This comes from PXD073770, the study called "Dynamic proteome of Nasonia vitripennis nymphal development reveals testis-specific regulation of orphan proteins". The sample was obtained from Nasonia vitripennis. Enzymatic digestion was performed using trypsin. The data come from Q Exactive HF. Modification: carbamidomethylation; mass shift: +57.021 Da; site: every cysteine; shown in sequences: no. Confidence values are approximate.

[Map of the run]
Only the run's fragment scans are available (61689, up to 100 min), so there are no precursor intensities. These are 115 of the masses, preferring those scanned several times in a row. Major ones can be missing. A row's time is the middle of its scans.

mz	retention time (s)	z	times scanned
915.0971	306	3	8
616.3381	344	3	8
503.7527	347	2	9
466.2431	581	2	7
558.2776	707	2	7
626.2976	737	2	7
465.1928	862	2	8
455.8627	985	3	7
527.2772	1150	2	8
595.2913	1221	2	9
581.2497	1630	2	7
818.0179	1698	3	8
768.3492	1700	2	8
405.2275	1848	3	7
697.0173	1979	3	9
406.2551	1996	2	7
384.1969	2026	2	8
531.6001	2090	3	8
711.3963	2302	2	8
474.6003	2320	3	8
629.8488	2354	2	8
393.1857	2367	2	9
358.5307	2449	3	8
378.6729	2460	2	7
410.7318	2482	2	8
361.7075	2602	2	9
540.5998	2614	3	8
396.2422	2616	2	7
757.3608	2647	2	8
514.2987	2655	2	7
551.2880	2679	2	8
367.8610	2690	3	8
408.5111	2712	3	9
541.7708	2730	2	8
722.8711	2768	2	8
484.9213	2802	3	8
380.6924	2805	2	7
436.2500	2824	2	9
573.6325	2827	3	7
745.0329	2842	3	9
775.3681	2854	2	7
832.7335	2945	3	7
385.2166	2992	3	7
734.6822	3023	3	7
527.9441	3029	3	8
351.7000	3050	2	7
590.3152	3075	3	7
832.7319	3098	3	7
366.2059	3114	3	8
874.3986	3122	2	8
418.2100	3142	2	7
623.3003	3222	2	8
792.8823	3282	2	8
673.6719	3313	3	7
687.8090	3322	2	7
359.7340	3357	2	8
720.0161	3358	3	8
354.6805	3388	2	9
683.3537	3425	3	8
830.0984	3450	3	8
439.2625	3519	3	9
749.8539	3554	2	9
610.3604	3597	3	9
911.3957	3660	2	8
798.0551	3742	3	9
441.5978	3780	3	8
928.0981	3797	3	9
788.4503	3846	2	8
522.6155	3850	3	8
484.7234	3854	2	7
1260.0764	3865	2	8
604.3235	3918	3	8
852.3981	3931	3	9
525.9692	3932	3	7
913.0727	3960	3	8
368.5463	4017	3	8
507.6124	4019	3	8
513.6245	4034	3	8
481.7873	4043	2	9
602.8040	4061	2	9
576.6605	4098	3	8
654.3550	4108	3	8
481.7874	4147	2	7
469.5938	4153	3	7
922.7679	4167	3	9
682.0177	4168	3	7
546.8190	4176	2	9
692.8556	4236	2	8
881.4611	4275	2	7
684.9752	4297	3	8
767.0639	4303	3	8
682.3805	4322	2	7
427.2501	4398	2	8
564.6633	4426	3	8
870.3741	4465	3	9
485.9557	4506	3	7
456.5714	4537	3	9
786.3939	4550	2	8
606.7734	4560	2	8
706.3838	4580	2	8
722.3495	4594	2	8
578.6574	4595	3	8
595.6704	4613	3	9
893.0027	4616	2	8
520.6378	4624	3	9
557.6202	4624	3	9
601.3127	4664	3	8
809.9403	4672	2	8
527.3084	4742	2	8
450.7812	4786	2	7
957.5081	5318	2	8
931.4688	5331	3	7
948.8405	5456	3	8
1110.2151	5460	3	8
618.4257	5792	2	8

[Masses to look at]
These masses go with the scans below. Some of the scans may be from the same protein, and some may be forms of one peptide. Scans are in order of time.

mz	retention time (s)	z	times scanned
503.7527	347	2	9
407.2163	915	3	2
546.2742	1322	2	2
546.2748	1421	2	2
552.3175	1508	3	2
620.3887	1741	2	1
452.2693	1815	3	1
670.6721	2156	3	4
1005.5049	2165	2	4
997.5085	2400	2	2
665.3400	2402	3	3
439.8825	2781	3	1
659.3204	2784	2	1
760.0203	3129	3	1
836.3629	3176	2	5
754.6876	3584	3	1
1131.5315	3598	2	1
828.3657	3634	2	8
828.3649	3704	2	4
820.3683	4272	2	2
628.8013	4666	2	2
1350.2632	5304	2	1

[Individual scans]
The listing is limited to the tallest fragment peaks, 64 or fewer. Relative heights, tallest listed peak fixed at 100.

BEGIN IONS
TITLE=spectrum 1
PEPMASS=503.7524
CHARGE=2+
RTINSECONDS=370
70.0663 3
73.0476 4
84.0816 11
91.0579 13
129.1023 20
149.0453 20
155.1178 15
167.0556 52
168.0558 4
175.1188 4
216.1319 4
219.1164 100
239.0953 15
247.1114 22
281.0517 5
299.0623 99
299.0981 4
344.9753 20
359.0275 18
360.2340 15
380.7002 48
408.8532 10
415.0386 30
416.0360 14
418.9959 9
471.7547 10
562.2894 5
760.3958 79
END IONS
Ion assignments:
y1 +R: 175.1188
y3 +KG: 360.2340
y5 +SD: 562.2894
y7 +PT: 760.3958
y7^2: 380.7002
b2 +M[+15.9949]V: 247.1114
a2: 219.1164
precursor-CH4SO^2: 471.7547
imm. P: 70.0663
imm. K-NH3: 84.0816
Proposed peptides: {"M[+15.9949]VPTSDKGR": "near certain"}

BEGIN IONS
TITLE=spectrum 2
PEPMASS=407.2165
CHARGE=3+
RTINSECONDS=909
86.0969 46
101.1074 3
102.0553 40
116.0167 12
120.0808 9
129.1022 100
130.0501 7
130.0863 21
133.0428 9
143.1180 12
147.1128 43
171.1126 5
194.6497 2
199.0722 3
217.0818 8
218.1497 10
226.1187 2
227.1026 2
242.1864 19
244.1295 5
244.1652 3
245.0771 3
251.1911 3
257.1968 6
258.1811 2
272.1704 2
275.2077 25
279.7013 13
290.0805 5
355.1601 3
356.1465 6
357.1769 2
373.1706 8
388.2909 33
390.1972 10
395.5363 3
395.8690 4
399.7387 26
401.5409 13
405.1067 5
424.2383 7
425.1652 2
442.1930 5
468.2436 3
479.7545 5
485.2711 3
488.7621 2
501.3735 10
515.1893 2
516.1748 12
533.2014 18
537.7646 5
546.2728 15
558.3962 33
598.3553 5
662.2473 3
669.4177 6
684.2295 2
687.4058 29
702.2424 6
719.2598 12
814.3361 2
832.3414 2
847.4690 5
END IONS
Ion assignments:
y1 +K: 147.1128
y2 +K: 275.2077
y3 +L: 388.2909
y3^2: 194.6497
y4 +L: 501.3735
y4^2: 251.1911
y5 +G: 558.3962
y5^2: 279.7013
y7 +CE: 847.4690
y7^2: 424.2383
y8^2 +E: 488.7621
y9^2 +D: 546.2728
b2 +KD: 244.1295
b3 +E: 373.1706
b4 +C: 533.2014
b5 +E: 662.2473
b6 +G: 719.2598
b7 +L: 832.3414
y1-H2O: 129.1022
y1-NH3: 130.0863
y2-H2O: 257.1968
y2-NH3: 258.1811
y8-H2O^2: 479.7545
y9-NH3^2: 537.7646
b2-H2O: 226.1187
b2-NH3: 227.1026
b3-H2O: 355.1601
b3-NH3: 356.1465
b4-H2O: 515.1893
b4-NH3: 516.1748
b6-NH3: 702.2424
b7-H2O: 814.3361
a1: 101.1074
precursor-NH3^3: 401.5409
int GL-CO: 143.1180
int GL: 171.1126
int DE-CO: 217.0818
int LK: 242.1864
int DE: 245.0771
int EC: 290.0805
int DEC: 405.1067
imm. L/I: 86.0969
imm. E: 102.0553
imm. C(cam): 133.0428
Proposed peptides: {"KDECEGLLKK": "near certain"}

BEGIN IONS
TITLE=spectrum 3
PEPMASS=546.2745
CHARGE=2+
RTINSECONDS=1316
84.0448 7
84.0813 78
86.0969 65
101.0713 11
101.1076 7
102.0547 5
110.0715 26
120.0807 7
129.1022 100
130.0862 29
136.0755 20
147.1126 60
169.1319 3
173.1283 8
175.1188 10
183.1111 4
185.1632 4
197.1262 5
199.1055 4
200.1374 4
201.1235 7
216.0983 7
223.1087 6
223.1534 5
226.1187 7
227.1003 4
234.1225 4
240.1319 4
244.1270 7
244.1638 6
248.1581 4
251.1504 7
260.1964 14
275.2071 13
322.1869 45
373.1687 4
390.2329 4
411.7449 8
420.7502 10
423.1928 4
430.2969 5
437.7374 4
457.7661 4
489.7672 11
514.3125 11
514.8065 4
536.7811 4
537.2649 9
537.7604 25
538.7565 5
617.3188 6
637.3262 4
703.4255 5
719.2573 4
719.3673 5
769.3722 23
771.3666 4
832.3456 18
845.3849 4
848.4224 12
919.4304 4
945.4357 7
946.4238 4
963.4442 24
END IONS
Against scan 2, the neutral mass is about 128.09 Da lighter. Shared peaks include scan 2's b2, b3, b6, b7 and y1. Moved by the same mass: that scan's y3 to 260.1964 (y2 here), y5 to 430.2969 (y4 here), y7 to 719.3673 (y6 here).
Ion assignments:
y1 +K: 147.1126
y2 +L: 260.1964
y4 +GL: 430.2969
y6 +CE: 719.3673
y7 +E: 848.4224
y8 +D: 963.4442
b2 +KD: 244.1270
b3 +E: 373.1687
b6 +CEG: 719.2573
b7 +L: 832.3456
b8 +L: 945.4357
y1-H2O: 129.1022
y1-NH3: 130.0862
y8-NH3: 946.4238
b2-H2O: 226.1187
b2-NH3: 227.1003
a1: 101.1076
precursor-H2O^2: 537.2649
precursor-NH3^2: 537.7604
imm. E-H2O: 84.0448
imm. K-NH3: 84.0813
imm. L/I: 86.0969
imm. E: 102.0547
Proposed peptides: {"KDECEGLLK": "near certain"}

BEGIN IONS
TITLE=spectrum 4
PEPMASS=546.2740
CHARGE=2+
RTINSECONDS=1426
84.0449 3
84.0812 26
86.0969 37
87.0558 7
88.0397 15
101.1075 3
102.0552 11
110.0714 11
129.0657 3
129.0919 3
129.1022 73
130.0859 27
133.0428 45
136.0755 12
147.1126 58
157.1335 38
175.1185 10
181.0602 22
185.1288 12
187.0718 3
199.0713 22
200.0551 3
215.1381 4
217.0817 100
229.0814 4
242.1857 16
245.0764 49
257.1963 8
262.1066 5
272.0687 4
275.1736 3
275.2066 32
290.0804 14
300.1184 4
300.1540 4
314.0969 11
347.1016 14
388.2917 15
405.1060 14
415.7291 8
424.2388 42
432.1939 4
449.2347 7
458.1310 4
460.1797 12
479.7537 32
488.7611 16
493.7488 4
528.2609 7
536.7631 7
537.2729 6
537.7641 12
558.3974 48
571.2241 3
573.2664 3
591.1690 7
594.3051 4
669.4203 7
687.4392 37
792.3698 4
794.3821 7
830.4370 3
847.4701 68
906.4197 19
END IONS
Against scan 2, this peptide measures about 128.09 Da lighter. The peaks in common include scan 2's y1, y2, y3, y5, y7, y7^2 and y8^2. Moved by the same mass: scan 2's b3 to 245.0764 (b2 here), b4 to 405.1060 (b3 here), b6 to 591.1690 (b5 here).
Ion assignments:
y1 +K: 147.1126
y2 +K: 275.2066
y3 +L: 388.2917
y5 +GL: 558.3974
y6 +E: 687.4392
y7 +C: 847.4701
y7^2: 424.2388
y8^2 +E: 488.7611
b2 +DE: 245.0764
b3 +C: 405.1060
b5 +EG: 591.1690
y1-H2O: 129.1022
y1-NH3: 130.0859
y2-H2O: 257.1963
y7-NH3: 830.4370
y7-NH3^2: 415.7291
y8-H2O^2: 479.7537
a1: 88.0397
a2: 217.0817
precursor-H2O^2: 537.2729
precursor-NH3^2: 537.7641
int EG: 187.0718
int LK: 242.1857
int EC-H2O: 272.0687
int EC: 290.0804
int EGL: 300.1540
int CEG: 347.1016
imm. E-H2O: 84.0449
imm. K-NH3: 84.0812
imm. L/I: 86.0969
imm. K: 101.1075
imm. E: 102.0552
imm. C(cam): 133.0428
Proposed peptides: {"DECEGLLKK": "near certain"}

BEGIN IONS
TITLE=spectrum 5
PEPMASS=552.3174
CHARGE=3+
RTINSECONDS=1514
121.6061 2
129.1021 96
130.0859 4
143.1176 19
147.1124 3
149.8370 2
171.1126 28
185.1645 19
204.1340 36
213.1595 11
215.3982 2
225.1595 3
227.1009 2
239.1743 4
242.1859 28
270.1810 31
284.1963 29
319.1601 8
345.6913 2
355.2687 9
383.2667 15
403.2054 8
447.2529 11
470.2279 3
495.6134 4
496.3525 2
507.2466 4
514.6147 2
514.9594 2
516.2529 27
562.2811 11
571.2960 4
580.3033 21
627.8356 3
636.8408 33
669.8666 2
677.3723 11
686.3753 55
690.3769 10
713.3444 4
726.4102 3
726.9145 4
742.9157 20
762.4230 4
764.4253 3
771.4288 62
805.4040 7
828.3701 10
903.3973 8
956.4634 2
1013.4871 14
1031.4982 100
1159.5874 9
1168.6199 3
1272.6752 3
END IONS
Ion assignments:
y1 +K: 147.1124
y2 +G: 204.1340
y3 +D: 319.1601
y4 +K: 447.2529
y5 +D: 562.2811
y6 +K: 690.3769
y6^2: 345.6913
y7 +D: 805.4040
y7^2: 403.2054
y9 +PE: 1031.4982
y9^2: 516.2529
y10 +K: 1159.5874
y10^2: 580.3033
y11 +L: 1272.6752
y11^2: 636.8408
y12^2 +V: 686.3753
y13^2 +I: 742.9157
y13^3: 495.6134
y14^2 +G: 771.4288
b2 +LG: 171.1126
b3 +I: 284.1963
b4 +V: 383.2667
b5 +L: 496.3525
b13^2: 726.4102
y1-H2O: 129.1021
y1-NH3: 130.0859
y9-H2O: 1013.4871
y9-H2O^2: 507.2466
y10-H2O^2: 571.2960
y11-H2O^2: 627.8356
y12-H2O^2: 677.3723
y14-H2O^2: 762.4230
a2: 143.1176
a4: 355.2687
int IV-CO: 185.1645
int IV: 213.1595
int PE: 227.1009
int LK: 242.1859
int GIV: 270.1810
int PEDKDK: 713.3444
b13^2 M+1: 726.9145
Proposed peptides: {"LGIVLKPEDKDKDGK": "near certain"}

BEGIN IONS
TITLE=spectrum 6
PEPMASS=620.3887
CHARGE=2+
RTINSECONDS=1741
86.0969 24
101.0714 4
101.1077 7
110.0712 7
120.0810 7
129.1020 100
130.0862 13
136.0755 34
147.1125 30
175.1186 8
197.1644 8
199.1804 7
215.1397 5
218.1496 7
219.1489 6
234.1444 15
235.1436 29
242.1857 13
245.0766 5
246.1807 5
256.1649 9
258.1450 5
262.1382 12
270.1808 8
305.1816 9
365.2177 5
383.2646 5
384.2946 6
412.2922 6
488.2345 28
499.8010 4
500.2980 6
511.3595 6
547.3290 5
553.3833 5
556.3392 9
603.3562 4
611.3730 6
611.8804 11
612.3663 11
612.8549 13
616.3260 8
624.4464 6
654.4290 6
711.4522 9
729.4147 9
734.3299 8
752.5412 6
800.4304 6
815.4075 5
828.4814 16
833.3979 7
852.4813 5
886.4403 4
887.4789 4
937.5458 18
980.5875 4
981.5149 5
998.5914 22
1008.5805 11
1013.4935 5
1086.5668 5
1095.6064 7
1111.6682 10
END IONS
Ion assignments:
y1 +K: 147.1125
y2 +D: 262.1382
y4 +PE: 488.2345
y5 +K: 616.3260
y6 +L: 729.4147
y7 +V: 828.4814
y9 +GI: 998.5914
y9^2: 499.8010
y10 +L: 1111.6682
y10^2: 556.3392
b2 +KL: 242.1857
b4 +GI: 412.2922
b5 +V: 511.3595
b6 +L: 624.4464
b7 +K: 752.5412
b10^2 +PED: 547.3290
y1-H2O: 129.1020
y1-NH3: 130.0862
y9-H2O: 980.5875
a1: 101.1077
a4: 384.2946
precursor-H2O^2: 611.3730
precursor-NH3^2: 611.8804
int GIV: 270.1808
int LGIV: 383.2646
imm. L/I: 86.0969
Proposed peptides: {"KLGIVLKPEDK": "near certain"}
Likely interfering peptide: RIVALTGPEASK (2+), giving y2 234.1444, y3 305.1816, b5 553.3833, b6 654.4290, b7 711.4522, b9 937.5458, b10 1008.5805

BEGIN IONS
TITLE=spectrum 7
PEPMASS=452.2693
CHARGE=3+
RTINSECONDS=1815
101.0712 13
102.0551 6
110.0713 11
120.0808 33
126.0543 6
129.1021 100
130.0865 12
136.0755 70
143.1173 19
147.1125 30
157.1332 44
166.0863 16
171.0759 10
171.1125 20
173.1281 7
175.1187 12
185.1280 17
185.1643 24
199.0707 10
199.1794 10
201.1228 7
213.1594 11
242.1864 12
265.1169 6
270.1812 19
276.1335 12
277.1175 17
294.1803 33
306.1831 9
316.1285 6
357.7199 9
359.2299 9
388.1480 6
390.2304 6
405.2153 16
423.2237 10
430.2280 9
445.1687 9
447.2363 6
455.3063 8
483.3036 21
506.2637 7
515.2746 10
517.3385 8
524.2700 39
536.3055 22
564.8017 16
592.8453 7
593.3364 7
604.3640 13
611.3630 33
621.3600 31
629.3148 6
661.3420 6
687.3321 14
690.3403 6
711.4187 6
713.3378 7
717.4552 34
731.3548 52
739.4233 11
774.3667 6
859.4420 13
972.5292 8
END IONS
Compared with scan 5, the neutral mass is about 300.14 Da lighter. The peaks in common include that scan's b2 and y1. Moved by the same mass, divided by the ion's charge: that scan's y6 to 390.2304 (y3 here), y9 to 731.3548 (y6 here), y10 to 859.4420 (y7 here), y10^2 to 430.2280 (y7^2 here), y11 to 972.5292 (y8 here).
Ion assignments:
y1 +K: 147.1125
y3 +KD: 390.2304
y6 +PED: 731.3548
y7 +K: 859.4420
y7^2: 430.2280
y8 +L: 972.5292
y9^2 +V: 536.3055
y10^2 +I: 592.8453
y11^2 +G: 621.3600
b2 +LG: 171.1125
y1-H2O: 129.1021
y1-NH3: 130.0865
y6-H2O: 713.3378
a2: 143.1173
int GIV: 270.1812
imm. E: 102.0551
Proposed peptides: {"LGIVLKPEDKDK": "near certain"}

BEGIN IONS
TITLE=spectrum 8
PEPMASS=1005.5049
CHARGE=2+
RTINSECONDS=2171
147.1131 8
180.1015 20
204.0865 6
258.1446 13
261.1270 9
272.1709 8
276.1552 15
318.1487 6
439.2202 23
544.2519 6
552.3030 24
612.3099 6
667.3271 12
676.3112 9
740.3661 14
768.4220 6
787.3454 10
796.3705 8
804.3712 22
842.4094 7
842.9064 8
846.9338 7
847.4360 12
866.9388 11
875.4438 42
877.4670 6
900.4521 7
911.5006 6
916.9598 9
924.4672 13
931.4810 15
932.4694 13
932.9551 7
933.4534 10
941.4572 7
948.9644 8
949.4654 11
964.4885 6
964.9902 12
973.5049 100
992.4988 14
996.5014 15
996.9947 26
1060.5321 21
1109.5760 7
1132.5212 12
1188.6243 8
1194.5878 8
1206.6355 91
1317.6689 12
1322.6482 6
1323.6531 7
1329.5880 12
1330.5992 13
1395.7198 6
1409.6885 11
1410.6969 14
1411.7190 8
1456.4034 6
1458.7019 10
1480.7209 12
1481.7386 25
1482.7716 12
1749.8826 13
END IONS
Ion assignments:
y1 +K: 147.1131
y2 +E: 276.1552
y3 +Y: 439.2202
y4 +L: 552.3030
y5 +D: 667.3271
y6 +E: 796.3705
y7 +K: 924.4672
y9 +GK: 1109.5760
y10 +P: 1206.6355
y14^2: 846.9338
y15 +G: 1749.8826
y15^2: 875.4438
y16^2 +M[+15.9949]: 948.9644
b2 +IM[+15.9949]: 261.1270
b3 +G: 318.1487
b6 +PNF: 676.3112
b7 +Q: 804.3712
b13: 1458.7019
y2-H2O: 258.1446
y10-H2O: 1188.6243
y11-NH3: 1317.6689
y15-NH3^2: 866.9388
y16-CH4SO^2: 916.9598
b6-CH4SO: 612.3099
b7-NH3: 787.3454
precursor-CH4SO^2: 973.5049
precursor-H2O^2: 996.5014
precursor-NH3^2: 996.9947
y14^2 M+1: 847.4360
y16^2 M+1: 949.4654
Proposed peptides: {"IM[+15.9949]GPNFQPGKKEDLYEK": "near certain"}

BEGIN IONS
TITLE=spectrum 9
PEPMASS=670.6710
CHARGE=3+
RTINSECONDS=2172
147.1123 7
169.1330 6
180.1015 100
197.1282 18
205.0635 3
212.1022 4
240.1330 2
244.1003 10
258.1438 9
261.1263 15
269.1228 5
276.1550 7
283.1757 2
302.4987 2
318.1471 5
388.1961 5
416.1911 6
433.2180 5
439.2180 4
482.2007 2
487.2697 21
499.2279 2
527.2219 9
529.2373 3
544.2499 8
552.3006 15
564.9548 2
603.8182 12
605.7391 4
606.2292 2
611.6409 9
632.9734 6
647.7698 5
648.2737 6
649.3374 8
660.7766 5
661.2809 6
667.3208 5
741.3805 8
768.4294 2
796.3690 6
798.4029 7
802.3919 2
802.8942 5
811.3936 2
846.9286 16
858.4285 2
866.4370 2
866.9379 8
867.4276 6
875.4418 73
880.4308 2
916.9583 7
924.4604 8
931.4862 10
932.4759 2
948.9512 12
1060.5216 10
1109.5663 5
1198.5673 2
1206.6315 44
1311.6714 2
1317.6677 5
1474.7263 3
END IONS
The same neutral mass as scan 8, at another charge and at about the same time. Recurring here: scan 8's y5, y6, y7, y9, y10, y14^2, y15^2 and y16^2.
Ion assignments:
y1 +K: 147.1123
y2 +E: 276.1550
y3 +Y: 439.2180
y4 +L: 552.3006
y5 +D: 667.3208
y6 +E: 796.3690
y7 +K: 924.4604
y9 +GK: 1109.5663
y10 +P: 1206.6315
y10^2: 603.8182
y12^2 +FQ: 741.3805
y13^2 +N: 798.4029
y14^2 +P: 846.9286
y14^3: 564.9548
y15^2 +G: 875.4418
y16^2 +M[+15.9949]: 948.9512
y16^3: 632.9734
b2 +IM[+15.9949]: 261.1263
b3 +G: 318.1471
b5 +PN: 529.2373
y2-H2O: 258.1438
y11-NH3: 1317.6677
y15-H2O^2: 866.4370
y15-NH3^2: 866.9379
y16-CH4SO^2: 916.9583
b2-CH4SO: 197.1282
precursor-CH4SO^3: 649.3374
int M[+15.9949]G: 205.0635
int PN: 212.1022
int GPN: 269.1228
int PGK: 283.1757
int GPNF: 416.1911
Proposed peptides: {"IM[+15.9949]GPNFQPGKKEDLYEK": "near certain"}

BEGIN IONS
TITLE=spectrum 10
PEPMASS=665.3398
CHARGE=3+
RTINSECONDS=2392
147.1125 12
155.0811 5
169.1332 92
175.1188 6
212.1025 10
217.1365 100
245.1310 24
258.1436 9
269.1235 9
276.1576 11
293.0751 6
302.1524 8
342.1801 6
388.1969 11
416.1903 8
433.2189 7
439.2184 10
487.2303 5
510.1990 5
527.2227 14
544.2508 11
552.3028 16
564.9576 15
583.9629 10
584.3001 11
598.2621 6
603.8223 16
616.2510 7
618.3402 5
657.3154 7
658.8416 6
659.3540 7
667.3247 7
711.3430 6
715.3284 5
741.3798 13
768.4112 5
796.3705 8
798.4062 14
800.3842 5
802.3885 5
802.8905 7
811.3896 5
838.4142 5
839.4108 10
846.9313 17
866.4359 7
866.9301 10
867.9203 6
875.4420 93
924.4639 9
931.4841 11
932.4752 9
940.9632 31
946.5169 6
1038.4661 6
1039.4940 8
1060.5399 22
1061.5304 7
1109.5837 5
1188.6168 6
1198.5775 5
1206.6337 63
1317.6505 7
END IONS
Against scan 9, this peptide measures about 15.99 Da lighter. The peaks in common include scan 9's y9, y10, y10^2, y12^2, y13^2, y14^2, y14^3 and y15^2. Shifted by that mass, divided by the ion's charge: that scan's b2 to 245.1310, b3 to 302.1524, y16^2 to 940.9632.
Ion assignments:
y1 +K: 147.1125
y2 +E: 276.1576
y3 +Y: 439.2184
y4 +L: 552.3028
y5 +D: 667.3247
y6 +E: 796.3705
y7 +K: 924.4639
y9 +GK: 1109.5837
y10 +P: 1206.6337
y10^2: 603.8223
y12^2 +FQ: 741.3798
y13^2 +N: 798.4062
y14^2 +P: 846.9313
y14^3: 564.9576
y15^2 +G: 875.4420
y15^3: 583.9629
y16^2 +M: 940.9632
b2 +IM: 245.1310
b3 +G: 302.1524
y2-H2O: 258.1436
y10-H2O: 1188.6168
y11-H2O^2: 658.8416
y14-NH3^2: 838.4142
y15-H2O^2: 866.4359
y15-NH3^2: 866.9301
a2: 217.1365
int GP: 155.0811
int PN: 212.1025
int GPN: 269.1235
int GPNF: 416.1903
int PNFQ: 487.2303
y15^3 M+1: 584.3001
Proposed peptides: {"IMGPNFQPGKKEDLYEK": "near certain"}

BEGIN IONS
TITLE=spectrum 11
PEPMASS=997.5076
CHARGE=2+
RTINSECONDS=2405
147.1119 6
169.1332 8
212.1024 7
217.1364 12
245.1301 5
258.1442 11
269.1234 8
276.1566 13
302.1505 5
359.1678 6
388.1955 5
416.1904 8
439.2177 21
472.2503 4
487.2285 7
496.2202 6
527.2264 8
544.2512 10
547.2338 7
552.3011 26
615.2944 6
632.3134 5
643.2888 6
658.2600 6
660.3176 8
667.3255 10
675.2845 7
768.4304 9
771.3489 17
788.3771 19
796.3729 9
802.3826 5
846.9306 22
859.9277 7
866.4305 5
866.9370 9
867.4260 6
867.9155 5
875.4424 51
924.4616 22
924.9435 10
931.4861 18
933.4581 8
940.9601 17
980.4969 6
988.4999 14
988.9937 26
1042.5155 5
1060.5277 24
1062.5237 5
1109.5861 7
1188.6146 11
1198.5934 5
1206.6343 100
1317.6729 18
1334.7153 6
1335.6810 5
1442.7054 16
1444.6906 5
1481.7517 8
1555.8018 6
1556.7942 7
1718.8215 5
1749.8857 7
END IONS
Same neutral mass as scan 10, in a different charge state and at about the same time. Shared peaks include that scan's y5, y6, y7, y9, y10, y14^2, y15^2 and y16^2.
Ion assignments:
y1 +K: 147.1119
y2 +E: 276.1566
y3 +Y: 439.2177
y4 +L: 552.3011
y5 +D: 667.3255
y6 +E: 796.3729
y7 +K: 924.4616
y9 +GK: 1109.5861
y10 +P: 1206.6343
y11 +Q: 1334.7153
y12 +F: 1481.7517
y14^2 +PN: 846.9306
y15 +G: 1749.8857
y15^2: 875.4424
y16^2 +M: 940.9601
b2 +IM: 245.1301
b3 +G: 302.1505
b6 +PNF: 660.3176
b7 +Q: 788.3771
b13: 1442.7054
b14 +L: 1555.8018
b15^2 +Y: 859.9277
y2-H2O: 258.1442
y10-H2O: 1188.6146
y11-NH3: 1317.6729
y15-H2O^2: 866.4305
y15-NH3^2: 866.9370
b5-NH3: 496.2202
b6-NH3: 643.2888
b7-NH3: 771.3489
b8-H2O: 867.4260
a2: 217.1364
precursor-H2O^2: 988.4999
precursor-NH3^2: 988.9937
int PN: 212.1024
int GPN: 269.1234
int PNF: 359.1678
int GPNF: 416.1904
int PNFQ: 487.2285
b14 M+1: 1556.7942
Proposed peptides: {"IMGPNFQPGKKEDLYEK": "near certain"}

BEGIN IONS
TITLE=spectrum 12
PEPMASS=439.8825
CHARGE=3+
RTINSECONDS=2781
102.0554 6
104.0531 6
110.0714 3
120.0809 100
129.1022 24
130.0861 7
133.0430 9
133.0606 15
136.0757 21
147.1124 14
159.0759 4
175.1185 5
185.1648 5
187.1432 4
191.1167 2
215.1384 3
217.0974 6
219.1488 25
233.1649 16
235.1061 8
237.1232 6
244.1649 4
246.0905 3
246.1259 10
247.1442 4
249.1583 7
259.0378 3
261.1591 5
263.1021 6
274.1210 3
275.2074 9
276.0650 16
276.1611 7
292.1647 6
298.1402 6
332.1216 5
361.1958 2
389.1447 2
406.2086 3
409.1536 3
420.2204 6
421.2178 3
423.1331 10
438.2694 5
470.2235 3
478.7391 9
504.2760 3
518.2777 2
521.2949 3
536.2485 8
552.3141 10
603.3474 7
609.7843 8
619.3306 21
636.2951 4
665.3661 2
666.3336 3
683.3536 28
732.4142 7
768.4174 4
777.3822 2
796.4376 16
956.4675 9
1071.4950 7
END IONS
Ion assignments:
y1 +K: 147.1124
y2 +K: 275.2074
y3 +Y: 438.2694
y4 +N: 552.3141
y5 +M: 683.3536
y6 +I: 796.4376
y7 +C: 956.4675
y7^2: 478.7391
y8 +D: 1071.4950
y8^2: 536.2485
y9^2 +F: 609.7843
b2 +VF: 247.1442
y1-H2O: 129.1022
y1-NH3: 130.0861
y5-NH3: 666.3336
y7-NH3^2: 470.2235
a2: 219.1488
int FD-CO: 235.1061
int MN: 246.0905
int CI-CO: 246.1259
int FD: 263.1021
int CI: 274.1210
int DC: 276.0650
int YK: 292.1647
int NYK: 406.2086
int MNY: 409.1536
int FDC: 423.1331
imm. M: 104.0531
imm. F: 120.0809
imm. C(cam): 133.0430
imm. Y: 136.0757
Proposed peptides: {"VFDCIMNYKK": "near certain"}

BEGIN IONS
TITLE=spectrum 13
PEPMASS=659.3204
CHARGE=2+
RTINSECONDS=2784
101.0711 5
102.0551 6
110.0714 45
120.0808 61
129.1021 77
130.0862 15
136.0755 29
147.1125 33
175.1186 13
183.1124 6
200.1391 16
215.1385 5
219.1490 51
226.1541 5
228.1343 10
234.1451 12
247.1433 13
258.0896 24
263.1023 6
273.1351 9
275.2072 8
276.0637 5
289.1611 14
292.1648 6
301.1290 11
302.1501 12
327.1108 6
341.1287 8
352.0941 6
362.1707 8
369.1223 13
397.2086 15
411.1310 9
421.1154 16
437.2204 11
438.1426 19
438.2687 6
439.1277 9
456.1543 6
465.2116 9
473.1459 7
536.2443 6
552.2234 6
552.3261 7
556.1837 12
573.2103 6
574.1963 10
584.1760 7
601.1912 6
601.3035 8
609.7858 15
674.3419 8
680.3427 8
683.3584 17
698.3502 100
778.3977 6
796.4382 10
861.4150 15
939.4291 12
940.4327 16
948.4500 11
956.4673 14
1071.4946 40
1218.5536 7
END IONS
The same neutral mass as scan 12, in a different charge state and at about the same time. Recurring here: scan 12's y1, y2, y3, y5, y6, y7, y8 and y9^2.
Ion assignments:
y1 +K: 147.1125
y2 +K: 275.2072
y3 +Y: 438.2687
y5 +MN: 683.3584
y6 +I: 796.4382
y7 +C: 956.4673
y8 +D: 1071.4946
y9 +F: 1218.5536
y9^2: 609.7858
b2 +VF: 247.1433
b3 +D: 362.1707
y1-H2O: 129.1021
y1-NH3: 130.0862
a2: 219.1490
imm. F: 120.0808
imm. Y: 136.0755
Proposed peptides: {"VFDCIMNYKK": "near certain"}

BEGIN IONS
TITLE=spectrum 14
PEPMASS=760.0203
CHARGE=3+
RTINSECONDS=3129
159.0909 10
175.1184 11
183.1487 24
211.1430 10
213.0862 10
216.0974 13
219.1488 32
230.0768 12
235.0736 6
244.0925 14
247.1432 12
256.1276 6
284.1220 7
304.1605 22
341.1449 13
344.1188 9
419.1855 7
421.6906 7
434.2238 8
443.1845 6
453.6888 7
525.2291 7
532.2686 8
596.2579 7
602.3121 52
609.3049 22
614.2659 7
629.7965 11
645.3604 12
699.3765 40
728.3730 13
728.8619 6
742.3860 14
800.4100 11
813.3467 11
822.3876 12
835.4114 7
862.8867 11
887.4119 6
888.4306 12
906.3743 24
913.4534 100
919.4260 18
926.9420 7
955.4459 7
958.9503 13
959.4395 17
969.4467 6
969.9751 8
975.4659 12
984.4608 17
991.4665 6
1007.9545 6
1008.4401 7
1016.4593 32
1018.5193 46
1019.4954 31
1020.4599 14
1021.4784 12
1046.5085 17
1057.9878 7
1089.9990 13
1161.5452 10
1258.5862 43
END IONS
Ion assignments:
y1 +R: 175.1184
y2 +E: 304.1605
y3 +D: 419.1855
y4 +I: 532.2686
y5 +L: 645.3604
y7 +NE: 888.4306
y8 +S: 975.4659
y9 +A: 1046.5085
y10 +D: 1161.5452
y11 +P: 1258.5862
y11^2: 629.7965
b8: 906.3743
b8^2: 453.6888
y18-H2O^2: 1057.9878
int PDA: 284.1220
Proposed peptides: {"GSSVHYQM[+15.9949]IPDASNELIDER with an M+1 precursor": "very likely"}

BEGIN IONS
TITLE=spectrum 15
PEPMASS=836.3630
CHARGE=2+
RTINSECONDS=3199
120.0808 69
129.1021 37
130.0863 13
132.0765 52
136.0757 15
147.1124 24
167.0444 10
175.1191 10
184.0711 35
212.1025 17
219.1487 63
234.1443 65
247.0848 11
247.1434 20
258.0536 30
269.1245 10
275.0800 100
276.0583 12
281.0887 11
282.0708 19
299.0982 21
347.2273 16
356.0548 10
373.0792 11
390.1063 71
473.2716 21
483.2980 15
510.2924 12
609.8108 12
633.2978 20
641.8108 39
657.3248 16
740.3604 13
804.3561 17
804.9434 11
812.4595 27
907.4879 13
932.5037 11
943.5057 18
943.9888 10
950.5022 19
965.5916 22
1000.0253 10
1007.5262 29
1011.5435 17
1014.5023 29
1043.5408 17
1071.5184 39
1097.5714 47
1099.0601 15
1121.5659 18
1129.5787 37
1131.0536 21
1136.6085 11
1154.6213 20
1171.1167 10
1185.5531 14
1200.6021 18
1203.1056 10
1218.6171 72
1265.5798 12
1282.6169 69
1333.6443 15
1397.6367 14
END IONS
Ion assignments:
y1 +K: 147.1124
y2 +S: 234.1443
y3 +I: 347.2273
y4 +Y: 510.2924
y5 +M[+15.9949]: 657.3248
y6 +M[+15.9949]: 804.3561
y8 +PL: 1014.5023
y9 +G: 1071.5184
y10 +N: 1185.5531
y11 +P: 1282.6169
y11^2: 641.8108
y12 +D: 1397.6367
b2 +NC: 275.0800
b3 +D: 390.1063
y1-H2O: 129.1021
y1-NH3: 130.0863
y6-CH4SO: 740.3604
y8-CH4SO: 950.5022
y9-CH4SO: 1007.5262
y10-CH4SO: 1121.5659
y11-CH4SO: 1218.6171
y11-NH3: 1265.5798
y11-CH4SO^2: 609.8108
y11-NH3^2: 633.2978
y12-CH4SO: 1333.6443
b2-NH3: 258.0536
b3-NH3: 373.0792
a2: 247.0848
int PNG: 269.1245
imm. Y: 136.0757
Proposed peptides: {"NCDPNGPLM[+15.9949]M[+15.9949]YISK": "near certain"}

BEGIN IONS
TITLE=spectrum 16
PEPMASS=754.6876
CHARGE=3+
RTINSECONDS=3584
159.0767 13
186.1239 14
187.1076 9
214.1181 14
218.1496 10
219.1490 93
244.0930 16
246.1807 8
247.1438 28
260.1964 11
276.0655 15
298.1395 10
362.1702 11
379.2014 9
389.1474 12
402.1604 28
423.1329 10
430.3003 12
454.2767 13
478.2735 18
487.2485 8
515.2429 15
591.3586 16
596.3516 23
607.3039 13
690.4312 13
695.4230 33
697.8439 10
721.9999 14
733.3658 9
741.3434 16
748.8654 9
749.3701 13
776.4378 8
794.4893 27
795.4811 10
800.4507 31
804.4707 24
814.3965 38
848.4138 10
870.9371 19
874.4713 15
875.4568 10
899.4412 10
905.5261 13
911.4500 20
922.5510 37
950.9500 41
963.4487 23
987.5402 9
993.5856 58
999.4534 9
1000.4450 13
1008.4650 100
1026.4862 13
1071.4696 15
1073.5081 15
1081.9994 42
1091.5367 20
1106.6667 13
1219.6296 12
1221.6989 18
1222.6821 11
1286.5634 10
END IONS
Against scan 13, the neutral mass is about 944.41 Da heavier. Recurring here: that scan's b2 and b3. Shifted by that mass, divided by the ion's charge: that scan's y1 to 1091.5367 (y9 here), y2 to 1219.6296 (y10 here), y9^2 to 1081.9994 (y17^2 here).
Ion assignments:
y2 +LK: 260.1964
y4 +GL: 430.3003
y7 +ECE: 848.4138
y8 +D: 963.4487
y9 +K: 1091.5367
y10 +K: 1219.6296
y12^2 +NY: 748.8654
y13^2 +M: 814.3965
y14^2 +I: 870.9371
y15^2 +C: 950.9500
y16^2 +D: 1008.4650
y17^2 +F: 1081.9994
b2 +VF: 247.1438
b3 +D: 362.1702
y16-H2O^2: 999.4534
a2: 219.1490
int DCI: 389.1474
int FDC: 423.1329
y12^2 M+1: 749.3701
Proposed peptides: {"VFDCIMNYKKDECEGLLK": "very likely"}
Likely interfering peptide: SAQDLAQVVAAHVAK (2+), giving b2 159.0767, y2 218.1496, b4 402.1604, y4 454.2767, b5 515.2429, y6 596.3516, y7 695.4230, y8 794.4893, y9 922.5510, y10 993.5856, y11 1106.6667, y12 1221.6989

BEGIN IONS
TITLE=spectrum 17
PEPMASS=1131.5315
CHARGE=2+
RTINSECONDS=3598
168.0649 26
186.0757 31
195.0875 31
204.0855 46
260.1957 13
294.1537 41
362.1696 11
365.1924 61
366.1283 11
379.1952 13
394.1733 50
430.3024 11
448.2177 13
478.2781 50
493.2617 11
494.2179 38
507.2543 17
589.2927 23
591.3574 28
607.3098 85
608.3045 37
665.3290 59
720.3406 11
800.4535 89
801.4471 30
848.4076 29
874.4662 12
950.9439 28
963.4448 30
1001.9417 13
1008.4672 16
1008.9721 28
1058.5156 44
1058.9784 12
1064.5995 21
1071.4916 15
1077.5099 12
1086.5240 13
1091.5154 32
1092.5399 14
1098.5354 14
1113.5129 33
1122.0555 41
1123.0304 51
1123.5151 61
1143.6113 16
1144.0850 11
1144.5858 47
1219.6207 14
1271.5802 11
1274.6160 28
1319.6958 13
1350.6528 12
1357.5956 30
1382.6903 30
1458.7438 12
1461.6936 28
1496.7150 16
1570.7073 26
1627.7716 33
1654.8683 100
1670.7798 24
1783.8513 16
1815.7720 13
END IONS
The same neutral mass as scan 16, in a different charge state and at about the same time. Recurring here: that scan's y2, y4, y7, y8, y9, y10, y15^2 and y16^2.
Ion assignments:
y2 +LK: 260.1957
y4 +GL: 430.3024
y7 +ECE: 848.4076
y8 +D: 963.4448
y9 +K: 1091.5154
y10 +K: 1219.6207
y11 +Y: 1382.6903
y12 +N: 1496.7150
y13 +M: 1627.7716
y15^2 +CI: 950.9439
y16^2 +D: 1008.4672
b3 +VFD: 362.1696
b16^2: 1001.9417
b14-NH3: 1815.7720
precursor-NH3^2: 1123.0304
y16^2 M+1: 1008.9721
Proposed peptides: {"VFDCIMNYKKDECEGLLK": "near certain"}

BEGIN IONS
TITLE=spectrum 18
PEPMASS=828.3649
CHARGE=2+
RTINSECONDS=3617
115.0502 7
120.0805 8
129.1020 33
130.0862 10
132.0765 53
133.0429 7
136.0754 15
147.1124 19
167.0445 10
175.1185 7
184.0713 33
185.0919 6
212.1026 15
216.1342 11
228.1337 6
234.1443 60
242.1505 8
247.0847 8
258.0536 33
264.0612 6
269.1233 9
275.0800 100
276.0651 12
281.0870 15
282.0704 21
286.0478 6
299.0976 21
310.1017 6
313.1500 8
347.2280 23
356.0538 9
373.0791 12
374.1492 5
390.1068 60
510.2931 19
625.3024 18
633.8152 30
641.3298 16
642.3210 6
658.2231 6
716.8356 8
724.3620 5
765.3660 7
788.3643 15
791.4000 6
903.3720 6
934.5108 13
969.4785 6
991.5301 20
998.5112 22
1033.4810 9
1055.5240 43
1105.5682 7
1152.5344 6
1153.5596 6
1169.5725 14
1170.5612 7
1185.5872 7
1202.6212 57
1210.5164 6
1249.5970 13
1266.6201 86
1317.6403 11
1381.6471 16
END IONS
Relative to scan 15, the neutral mass is about 16.00 Da lighter. Shared peaks include that scan's b2, b3, y1, y2, y3 and y4. Shifted by that mass: that scan's y5 to 641.3298, y6 to 788.3643, y8 to 998.5112, y9 to 1055.5240, y10 to 1169.5725.
Ion assignments:
y1 +K: 147.1124
y2 +S: 234.1443
y3 +I: 347.2280
y4 +Y: 510.2931
y5 +M: 641.3298
y6 +M[+15.9949]: 788.3643
y8 +PL: 998.5112
y9 +G: 1055.5240
y10 +N: 1169.5725
y11 +P: 1266.6201
y11^2: 633.8152
y12 +D: 1381.6471
b2 +NC: 275.0800
b3 +D: 390.1068
b6 +PNG: 658.2231
y1-H2O: 129.1020
y1-NH3: 130.0862
y2-H2O: 216.1342
y8-CH4SO: 934.5108
y9-CH4SO: 991.5301
y10-CH4SO: 1105.5682
y10-NH3: 1152.5344
y11-CH4SO: 1202.6212
y11-NH3: 1249.5970
y11-NH3^2: 625.3024
y12-CH4SO: 1317.6403
b2-NH3: 258.0536
b3-NH3: 373.0791
a2: 247.0847
int PN: 212.1026
int PNG: 269.1233
int CD: 276.0651
int PLM[+15.9949]MYI: 765.3660
imm. C(cam): 133.0429
imm. Y: 136.0754
Proposed peptides: {"NCDPNGPLM[+15.9949]MYISK": "very likely"}

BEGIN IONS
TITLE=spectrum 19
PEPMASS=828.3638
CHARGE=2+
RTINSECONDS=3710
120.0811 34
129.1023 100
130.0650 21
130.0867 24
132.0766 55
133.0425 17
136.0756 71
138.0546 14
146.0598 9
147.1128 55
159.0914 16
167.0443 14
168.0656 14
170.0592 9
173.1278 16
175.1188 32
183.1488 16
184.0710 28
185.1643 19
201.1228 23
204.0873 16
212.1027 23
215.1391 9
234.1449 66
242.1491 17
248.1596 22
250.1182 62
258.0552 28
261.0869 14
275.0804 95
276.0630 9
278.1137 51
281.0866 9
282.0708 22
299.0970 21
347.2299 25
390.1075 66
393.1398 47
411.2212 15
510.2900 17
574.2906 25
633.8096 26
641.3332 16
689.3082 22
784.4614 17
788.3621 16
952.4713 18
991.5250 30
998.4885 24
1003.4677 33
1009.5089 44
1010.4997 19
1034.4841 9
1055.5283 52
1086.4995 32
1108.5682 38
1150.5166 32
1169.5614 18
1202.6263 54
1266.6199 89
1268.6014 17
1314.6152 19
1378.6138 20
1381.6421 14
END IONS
Same precursor as scan 18, but 2 min later. Recurring here: that scan's y5, y6, y8, y9, y10, y11, y11^2 and y12.
Ion assignments:
y1 +K: 147.1128
y2 +S: 234.1449
y3 +I: 347.2299
y4 +Y: 510.2900
y5 +M: 641.3332
y6 +M[+15.9949]: 788.3621
y8 +PL: 998.4885
y9 +G: 1055.5283
y10 +N: 1169.5614
y11 +P: 1266.6199
y11^2: 633.8096
y12 +D: 1381.6421
b2 +NC: 275.0804
b3 +D: 390.1075
y1-H2O: 129.1023
y1-NH3: 130.0867
y9-CH4SO: 991.5250
y11-CH4SO: 1202.6263
b2-NH3: 258.0552
imm. C(cam): 133.0425
imm. Y: 136.0756
Proposed peptides: {"NCDPNGPLM[+15.9949]MYISK": "likely"}

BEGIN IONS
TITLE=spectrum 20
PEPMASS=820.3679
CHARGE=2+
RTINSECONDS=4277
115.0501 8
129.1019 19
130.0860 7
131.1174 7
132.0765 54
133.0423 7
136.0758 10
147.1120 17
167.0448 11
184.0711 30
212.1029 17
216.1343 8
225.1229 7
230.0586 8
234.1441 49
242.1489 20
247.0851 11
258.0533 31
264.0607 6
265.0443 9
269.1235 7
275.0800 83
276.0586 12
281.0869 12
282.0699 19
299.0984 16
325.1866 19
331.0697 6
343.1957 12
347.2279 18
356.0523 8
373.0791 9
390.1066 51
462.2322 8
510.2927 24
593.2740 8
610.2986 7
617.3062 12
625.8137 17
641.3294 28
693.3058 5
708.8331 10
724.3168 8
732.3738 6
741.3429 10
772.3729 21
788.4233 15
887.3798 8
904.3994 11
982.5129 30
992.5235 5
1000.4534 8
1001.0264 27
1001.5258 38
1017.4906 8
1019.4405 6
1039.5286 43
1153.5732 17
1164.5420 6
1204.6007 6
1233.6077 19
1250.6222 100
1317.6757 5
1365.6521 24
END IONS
Against scan 18, the neutral mass is about 15.99 Da lighter. The peaks in common include scan 18's b2, b3, y1, y2, y3, y4 and y5. Shifted by that mass: that scan's y6 to 772.3729, y8 to 982.5129, y9 to 1039.5286, y10 to 1153.5732, y11 to 1250.6222.
Ion assignments:
y1 +K: 147.1120
y2 +S: 234.1441
y3 +I: 347.2279
y4 +Y: 510.2927
y5 +M: 641.3294
y6 +M: 772.3729
y8 +PL: 982.5129
y9 +G: 1039.5286
y10 +N: 1153.5732
y11 +P: 1250.6222
y11^2: 625.8137
y12 +D: 1365.6521
b2 +NC: 275.0800
b3 +D: 390.1066
y1-H2O: 129.1019
y1-NH3: 130.0860
y2-H2O: 216.1343
y11-NH3: 1233.6077
y11-NH3^2: 617.3062
b2-NH3: 258.0533
b3-NH3: 373.0791
a2: 247.0851
int PN: 212.1029
int PNG: 269.1235
int PNGPLM: 610.2986
imm. C(cam): 133.0423
imm. Y: 136.0758
Proposed peptides: {"NCDPNGPLMMYISK": "near certain"}

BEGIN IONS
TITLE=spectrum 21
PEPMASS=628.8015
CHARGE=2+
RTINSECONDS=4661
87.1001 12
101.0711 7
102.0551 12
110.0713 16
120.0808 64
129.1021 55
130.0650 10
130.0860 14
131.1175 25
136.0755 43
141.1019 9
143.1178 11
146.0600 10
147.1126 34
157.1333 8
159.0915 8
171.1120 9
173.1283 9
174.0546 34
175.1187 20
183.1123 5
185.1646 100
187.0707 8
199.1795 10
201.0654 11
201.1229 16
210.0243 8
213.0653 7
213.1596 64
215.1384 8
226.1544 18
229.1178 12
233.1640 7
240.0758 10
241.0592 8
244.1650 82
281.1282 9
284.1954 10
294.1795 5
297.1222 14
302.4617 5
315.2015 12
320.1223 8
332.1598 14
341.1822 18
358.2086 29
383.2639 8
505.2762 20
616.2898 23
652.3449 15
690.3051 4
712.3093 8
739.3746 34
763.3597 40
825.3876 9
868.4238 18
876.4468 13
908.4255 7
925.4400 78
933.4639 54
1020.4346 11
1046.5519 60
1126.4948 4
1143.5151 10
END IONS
Ion assignments:
y1 +K: 147.1126
y2 +P: 244.1650
y3 +N: 358.2086
y4 +F: 505.2762
y5 +F: 652.3449
y6 +S: 739.3746
y7 +E: 868.4238
y8 +G: 925.4400
y9 +W[+31.9898]: 1143.5151
b2 +LW[+31.9898]: 332.1598
y1-H2O: 129.1021
y1-NH3: 130.0860
y2-H2O: 226.1544
y3-NH3: 341.1822
imm. E: 102.0551
imm. F: 120.0808
imm. W: 159.0915
Proposed peptides: {"LW[+31.9898]GESFFNPK": "very likely"}

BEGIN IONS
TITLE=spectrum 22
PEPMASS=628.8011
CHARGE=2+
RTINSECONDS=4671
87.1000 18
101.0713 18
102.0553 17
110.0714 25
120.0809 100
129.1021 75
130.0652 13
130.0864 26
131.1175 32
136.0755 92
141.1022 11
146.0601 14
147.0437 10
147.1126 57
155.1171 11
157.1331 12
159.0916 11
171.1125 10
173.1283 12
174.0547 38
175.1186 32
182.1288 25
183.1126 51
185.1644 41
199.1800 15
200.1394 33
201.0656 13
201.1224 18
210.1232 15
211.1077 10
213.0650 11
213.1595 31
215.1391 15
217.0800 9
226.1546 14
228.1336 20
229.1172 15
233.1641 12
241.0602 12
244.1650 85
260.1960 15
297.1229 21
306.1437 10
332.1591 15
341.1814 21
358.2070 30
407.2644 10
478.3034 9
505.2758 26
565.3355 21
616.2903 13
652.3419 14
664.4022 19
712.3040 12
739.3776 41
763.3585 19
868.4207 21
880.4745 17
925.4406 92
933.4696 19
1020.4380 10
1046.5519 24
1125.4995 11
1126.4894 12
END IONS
The same precursor as scan 21 and at about the same time. Shared peaks include that scan's y1, y2, y3, y4, y5, y6, y7 and y8.
Ion assignments:
y1 +K: 147.1126
y2 +P: 244.1650
y3 +N: 358.2070
y4 +F: 505.2758
y5 +F: 652.3419
y6 +S: 739.3776
y7 +E: 868.4207
y8 +G: 925.4406
b2 +LW[+31.9898]: 332.1591
y1-H2O: 129.1021
y1-NH3: 130.0864
y2-H2O: 226.1546
y3-NH3: 341.1814
y9-H2O: 1125.4995
y9-NH3: 1126.4894
imm. E: 102.0553
imm. F: 120.0809
imm. W: 159.0916
Proposed peptides: {"LW[+31.9898]GESFFNPK": "very likely"}

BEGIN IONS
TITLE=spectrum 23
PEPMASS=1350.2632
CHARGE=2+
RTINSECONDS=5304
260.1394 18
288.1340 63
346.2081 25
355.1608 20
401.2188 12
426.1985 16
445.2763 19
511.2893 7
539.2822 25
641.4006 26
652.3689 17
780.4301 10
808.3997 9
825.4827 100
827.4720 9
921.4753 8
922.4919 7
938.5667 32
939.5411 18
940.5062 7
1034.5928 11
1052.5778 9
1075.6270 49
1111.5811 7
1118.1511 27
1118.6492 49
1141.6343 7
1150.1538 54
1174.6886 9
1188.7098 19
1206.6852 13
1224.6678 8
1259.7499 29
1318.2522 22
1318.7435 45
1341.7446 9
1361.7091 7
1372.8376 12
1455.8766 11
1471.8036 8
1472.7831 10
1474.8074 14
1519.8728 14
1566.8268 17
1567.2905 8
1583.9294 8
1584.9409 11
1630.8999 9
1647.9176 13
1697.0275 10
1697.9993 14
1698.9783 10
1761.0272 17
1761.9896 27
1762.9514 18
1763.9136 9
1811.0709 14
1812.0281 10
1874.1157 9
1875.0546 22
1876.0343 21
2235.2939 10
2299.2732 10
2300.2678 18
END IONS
Ion assignments:
y3 +AQK: 346.2081
y4 +V: 445.2763
y6 +PV: 641.4006
y8 +PS: 825.4827
y9 +L: 938.5667
y10 +H: 1075.6270
y11 +I: 1188.7098
y12 +A: 1259.7499
y13 +I: 1372.8376
y14 +M[+15.9949]: 1519.8728
y15 +Q: 1647.9176
y16 +L: 1761.0272
y17 +L: 1874.1157
y22: 2299.2732
y22^2: 1150.1538
y23^2 +L: 1206.6852
b2 +TW: 288.1340
b3 +L: 401.2188
b10: 1052.5778
y14-CH4SO: 1455.8766
y15-CH4SO: 1583.9294
y15-NH3: 1630.8999
y22-CH4SO: 2235.2939
y22-CH4SO^2: 1118.1511
y22-NH3^2: 1141.6343
y23-CH4SO^2: 1174.6886
b8-H2O: 808.3997
b9-H2O: 921.4753
a2: 260.1394
precursor-CH4SO^2: 1318.2522
precursor-NH3^2: 1341.7446
int PAGE: 355.1608
int PAGEA: 426.1985
int PAGEAL: 539.2822
y22-CH4SO^2 M+1: 1118.6492
precursor-CH4SO^2 M+1: 1318.7435
y15-CH4SO M+1: 1584.9409
y22 M+1: 2300.2678
Proposed peptides: {"TWLPAGEALLQM[+15.9949]IAIHLPSPVVAQK": "very likely"}

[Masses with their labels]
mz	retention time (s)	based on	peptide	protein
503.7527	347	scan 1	M[+15.9949]VPTSDKGR	Tr-type G domain-containing protein (A0A7M7G7I0)
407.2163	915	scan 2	KDECEGLLKK	Tr-type G domain-containing protein (A0A7M7G7I0)
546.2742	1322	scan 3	KDECEGLLK	Tr-type G domain-containing protein (A0A7M7G7I0)
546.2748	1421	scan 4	DECEGLLKK	Tr-type G domain-containing protein (A0A7M7G7I0)
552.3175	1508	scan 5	LGIVLKPEDKDKDGK	Tr-type G domain-containing protein (A0A7M7G7I0)
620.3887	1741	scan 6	KLGIVLKPEDK	Tr-type G domain-containing protein (A0A7M7G7I0)
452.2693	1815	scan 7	LGIVLKPEDKDK	Tr-type G domain-containing protein (A0A7M7G7I0)
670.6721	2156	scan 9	IM[+15.9949]GPNFQPGKKEDLYEK	Tr-type G domain-containing protein (A0A7M7G7I0)
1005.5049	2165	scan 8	IM[+15.9949]GPNFQPGKKEDLYEK	Tr-type G domain-containing protein (A0A7M7G7I0)
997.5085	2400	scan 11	IMGPNFQPGKKEDLYEK	Tr-type G domain-containing protein (A0A7M7G7I0)
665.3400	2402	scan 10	IMGPNFQPGKKEDLYEK	Tr-type G domain-containing protein (A0A7M7G7I0)
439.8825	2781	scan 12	VFDCIMNYKK	Tr-type G domain-containing protein (A0A7M7G7I0)
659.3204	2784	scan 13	VFDCIMNYKK	Tr-type G domain-containing protein (A0A7M7G7I0)
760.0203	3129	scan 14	GSSVHYQM[+15.9949]IPDASNELIDER with an M+1 precursor	Isoleucine--tRNA ligase, cytoplasmic (A0A7M7GD49)
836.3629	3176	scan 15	NCDPNGPLM[+15.9949]M[+15.9949]YISK	Tr-type G domain-containing protein (A0A7M7G7I0)
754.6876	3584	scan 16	VFDCIMNYKKDECEGLLK	Tr-type G domain-containing protein (A0A7M7G7I0)
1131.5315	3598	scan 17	VFDCIMNYKKDECEGLLK	Tr-type G domain-containing protein (A0A7M7G7I0)
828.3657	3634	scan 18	NCDPNGPLM[+15.9949]MYISK	Tr-type G domain-containing protein (A0A7M7G7I0)
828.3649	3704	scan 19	NCDPNGPLM[+15.9949]MYISK (uncertain)	Tr-type G domain-containing protein (A0A7M7G7I0), if the peptide is right
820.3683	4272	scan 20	NCDPNGPLMMYISK	Tr-type G domain-containing protein (A0A7M7G7I0)
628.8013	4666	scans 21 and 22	LW[+31.9898]GESFFNPK	Tr-type G domain-containing protein (A0A7M7G7I0)
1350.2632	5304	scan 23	TWLPAGEALLQM[+15.9949]IAIHLPSPVVAQK	Tr-type G domain-containing protein (A0A7M7G7I0)

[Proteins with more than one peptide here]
- Scans 1, 2, 3, 4, 5, 6, 7, 8, 9, 10, 11, 12, 13, 15, 16, 17, 18, 20, 21, 22 and 23: 13 peptides of Tr-type G domain-containing protein (A0A7M7G7I0). These scans cover residues 250-259, 286-319, 328-352, 373-395 and 415-431 of its 844 residues. Scan 19 may belong here too.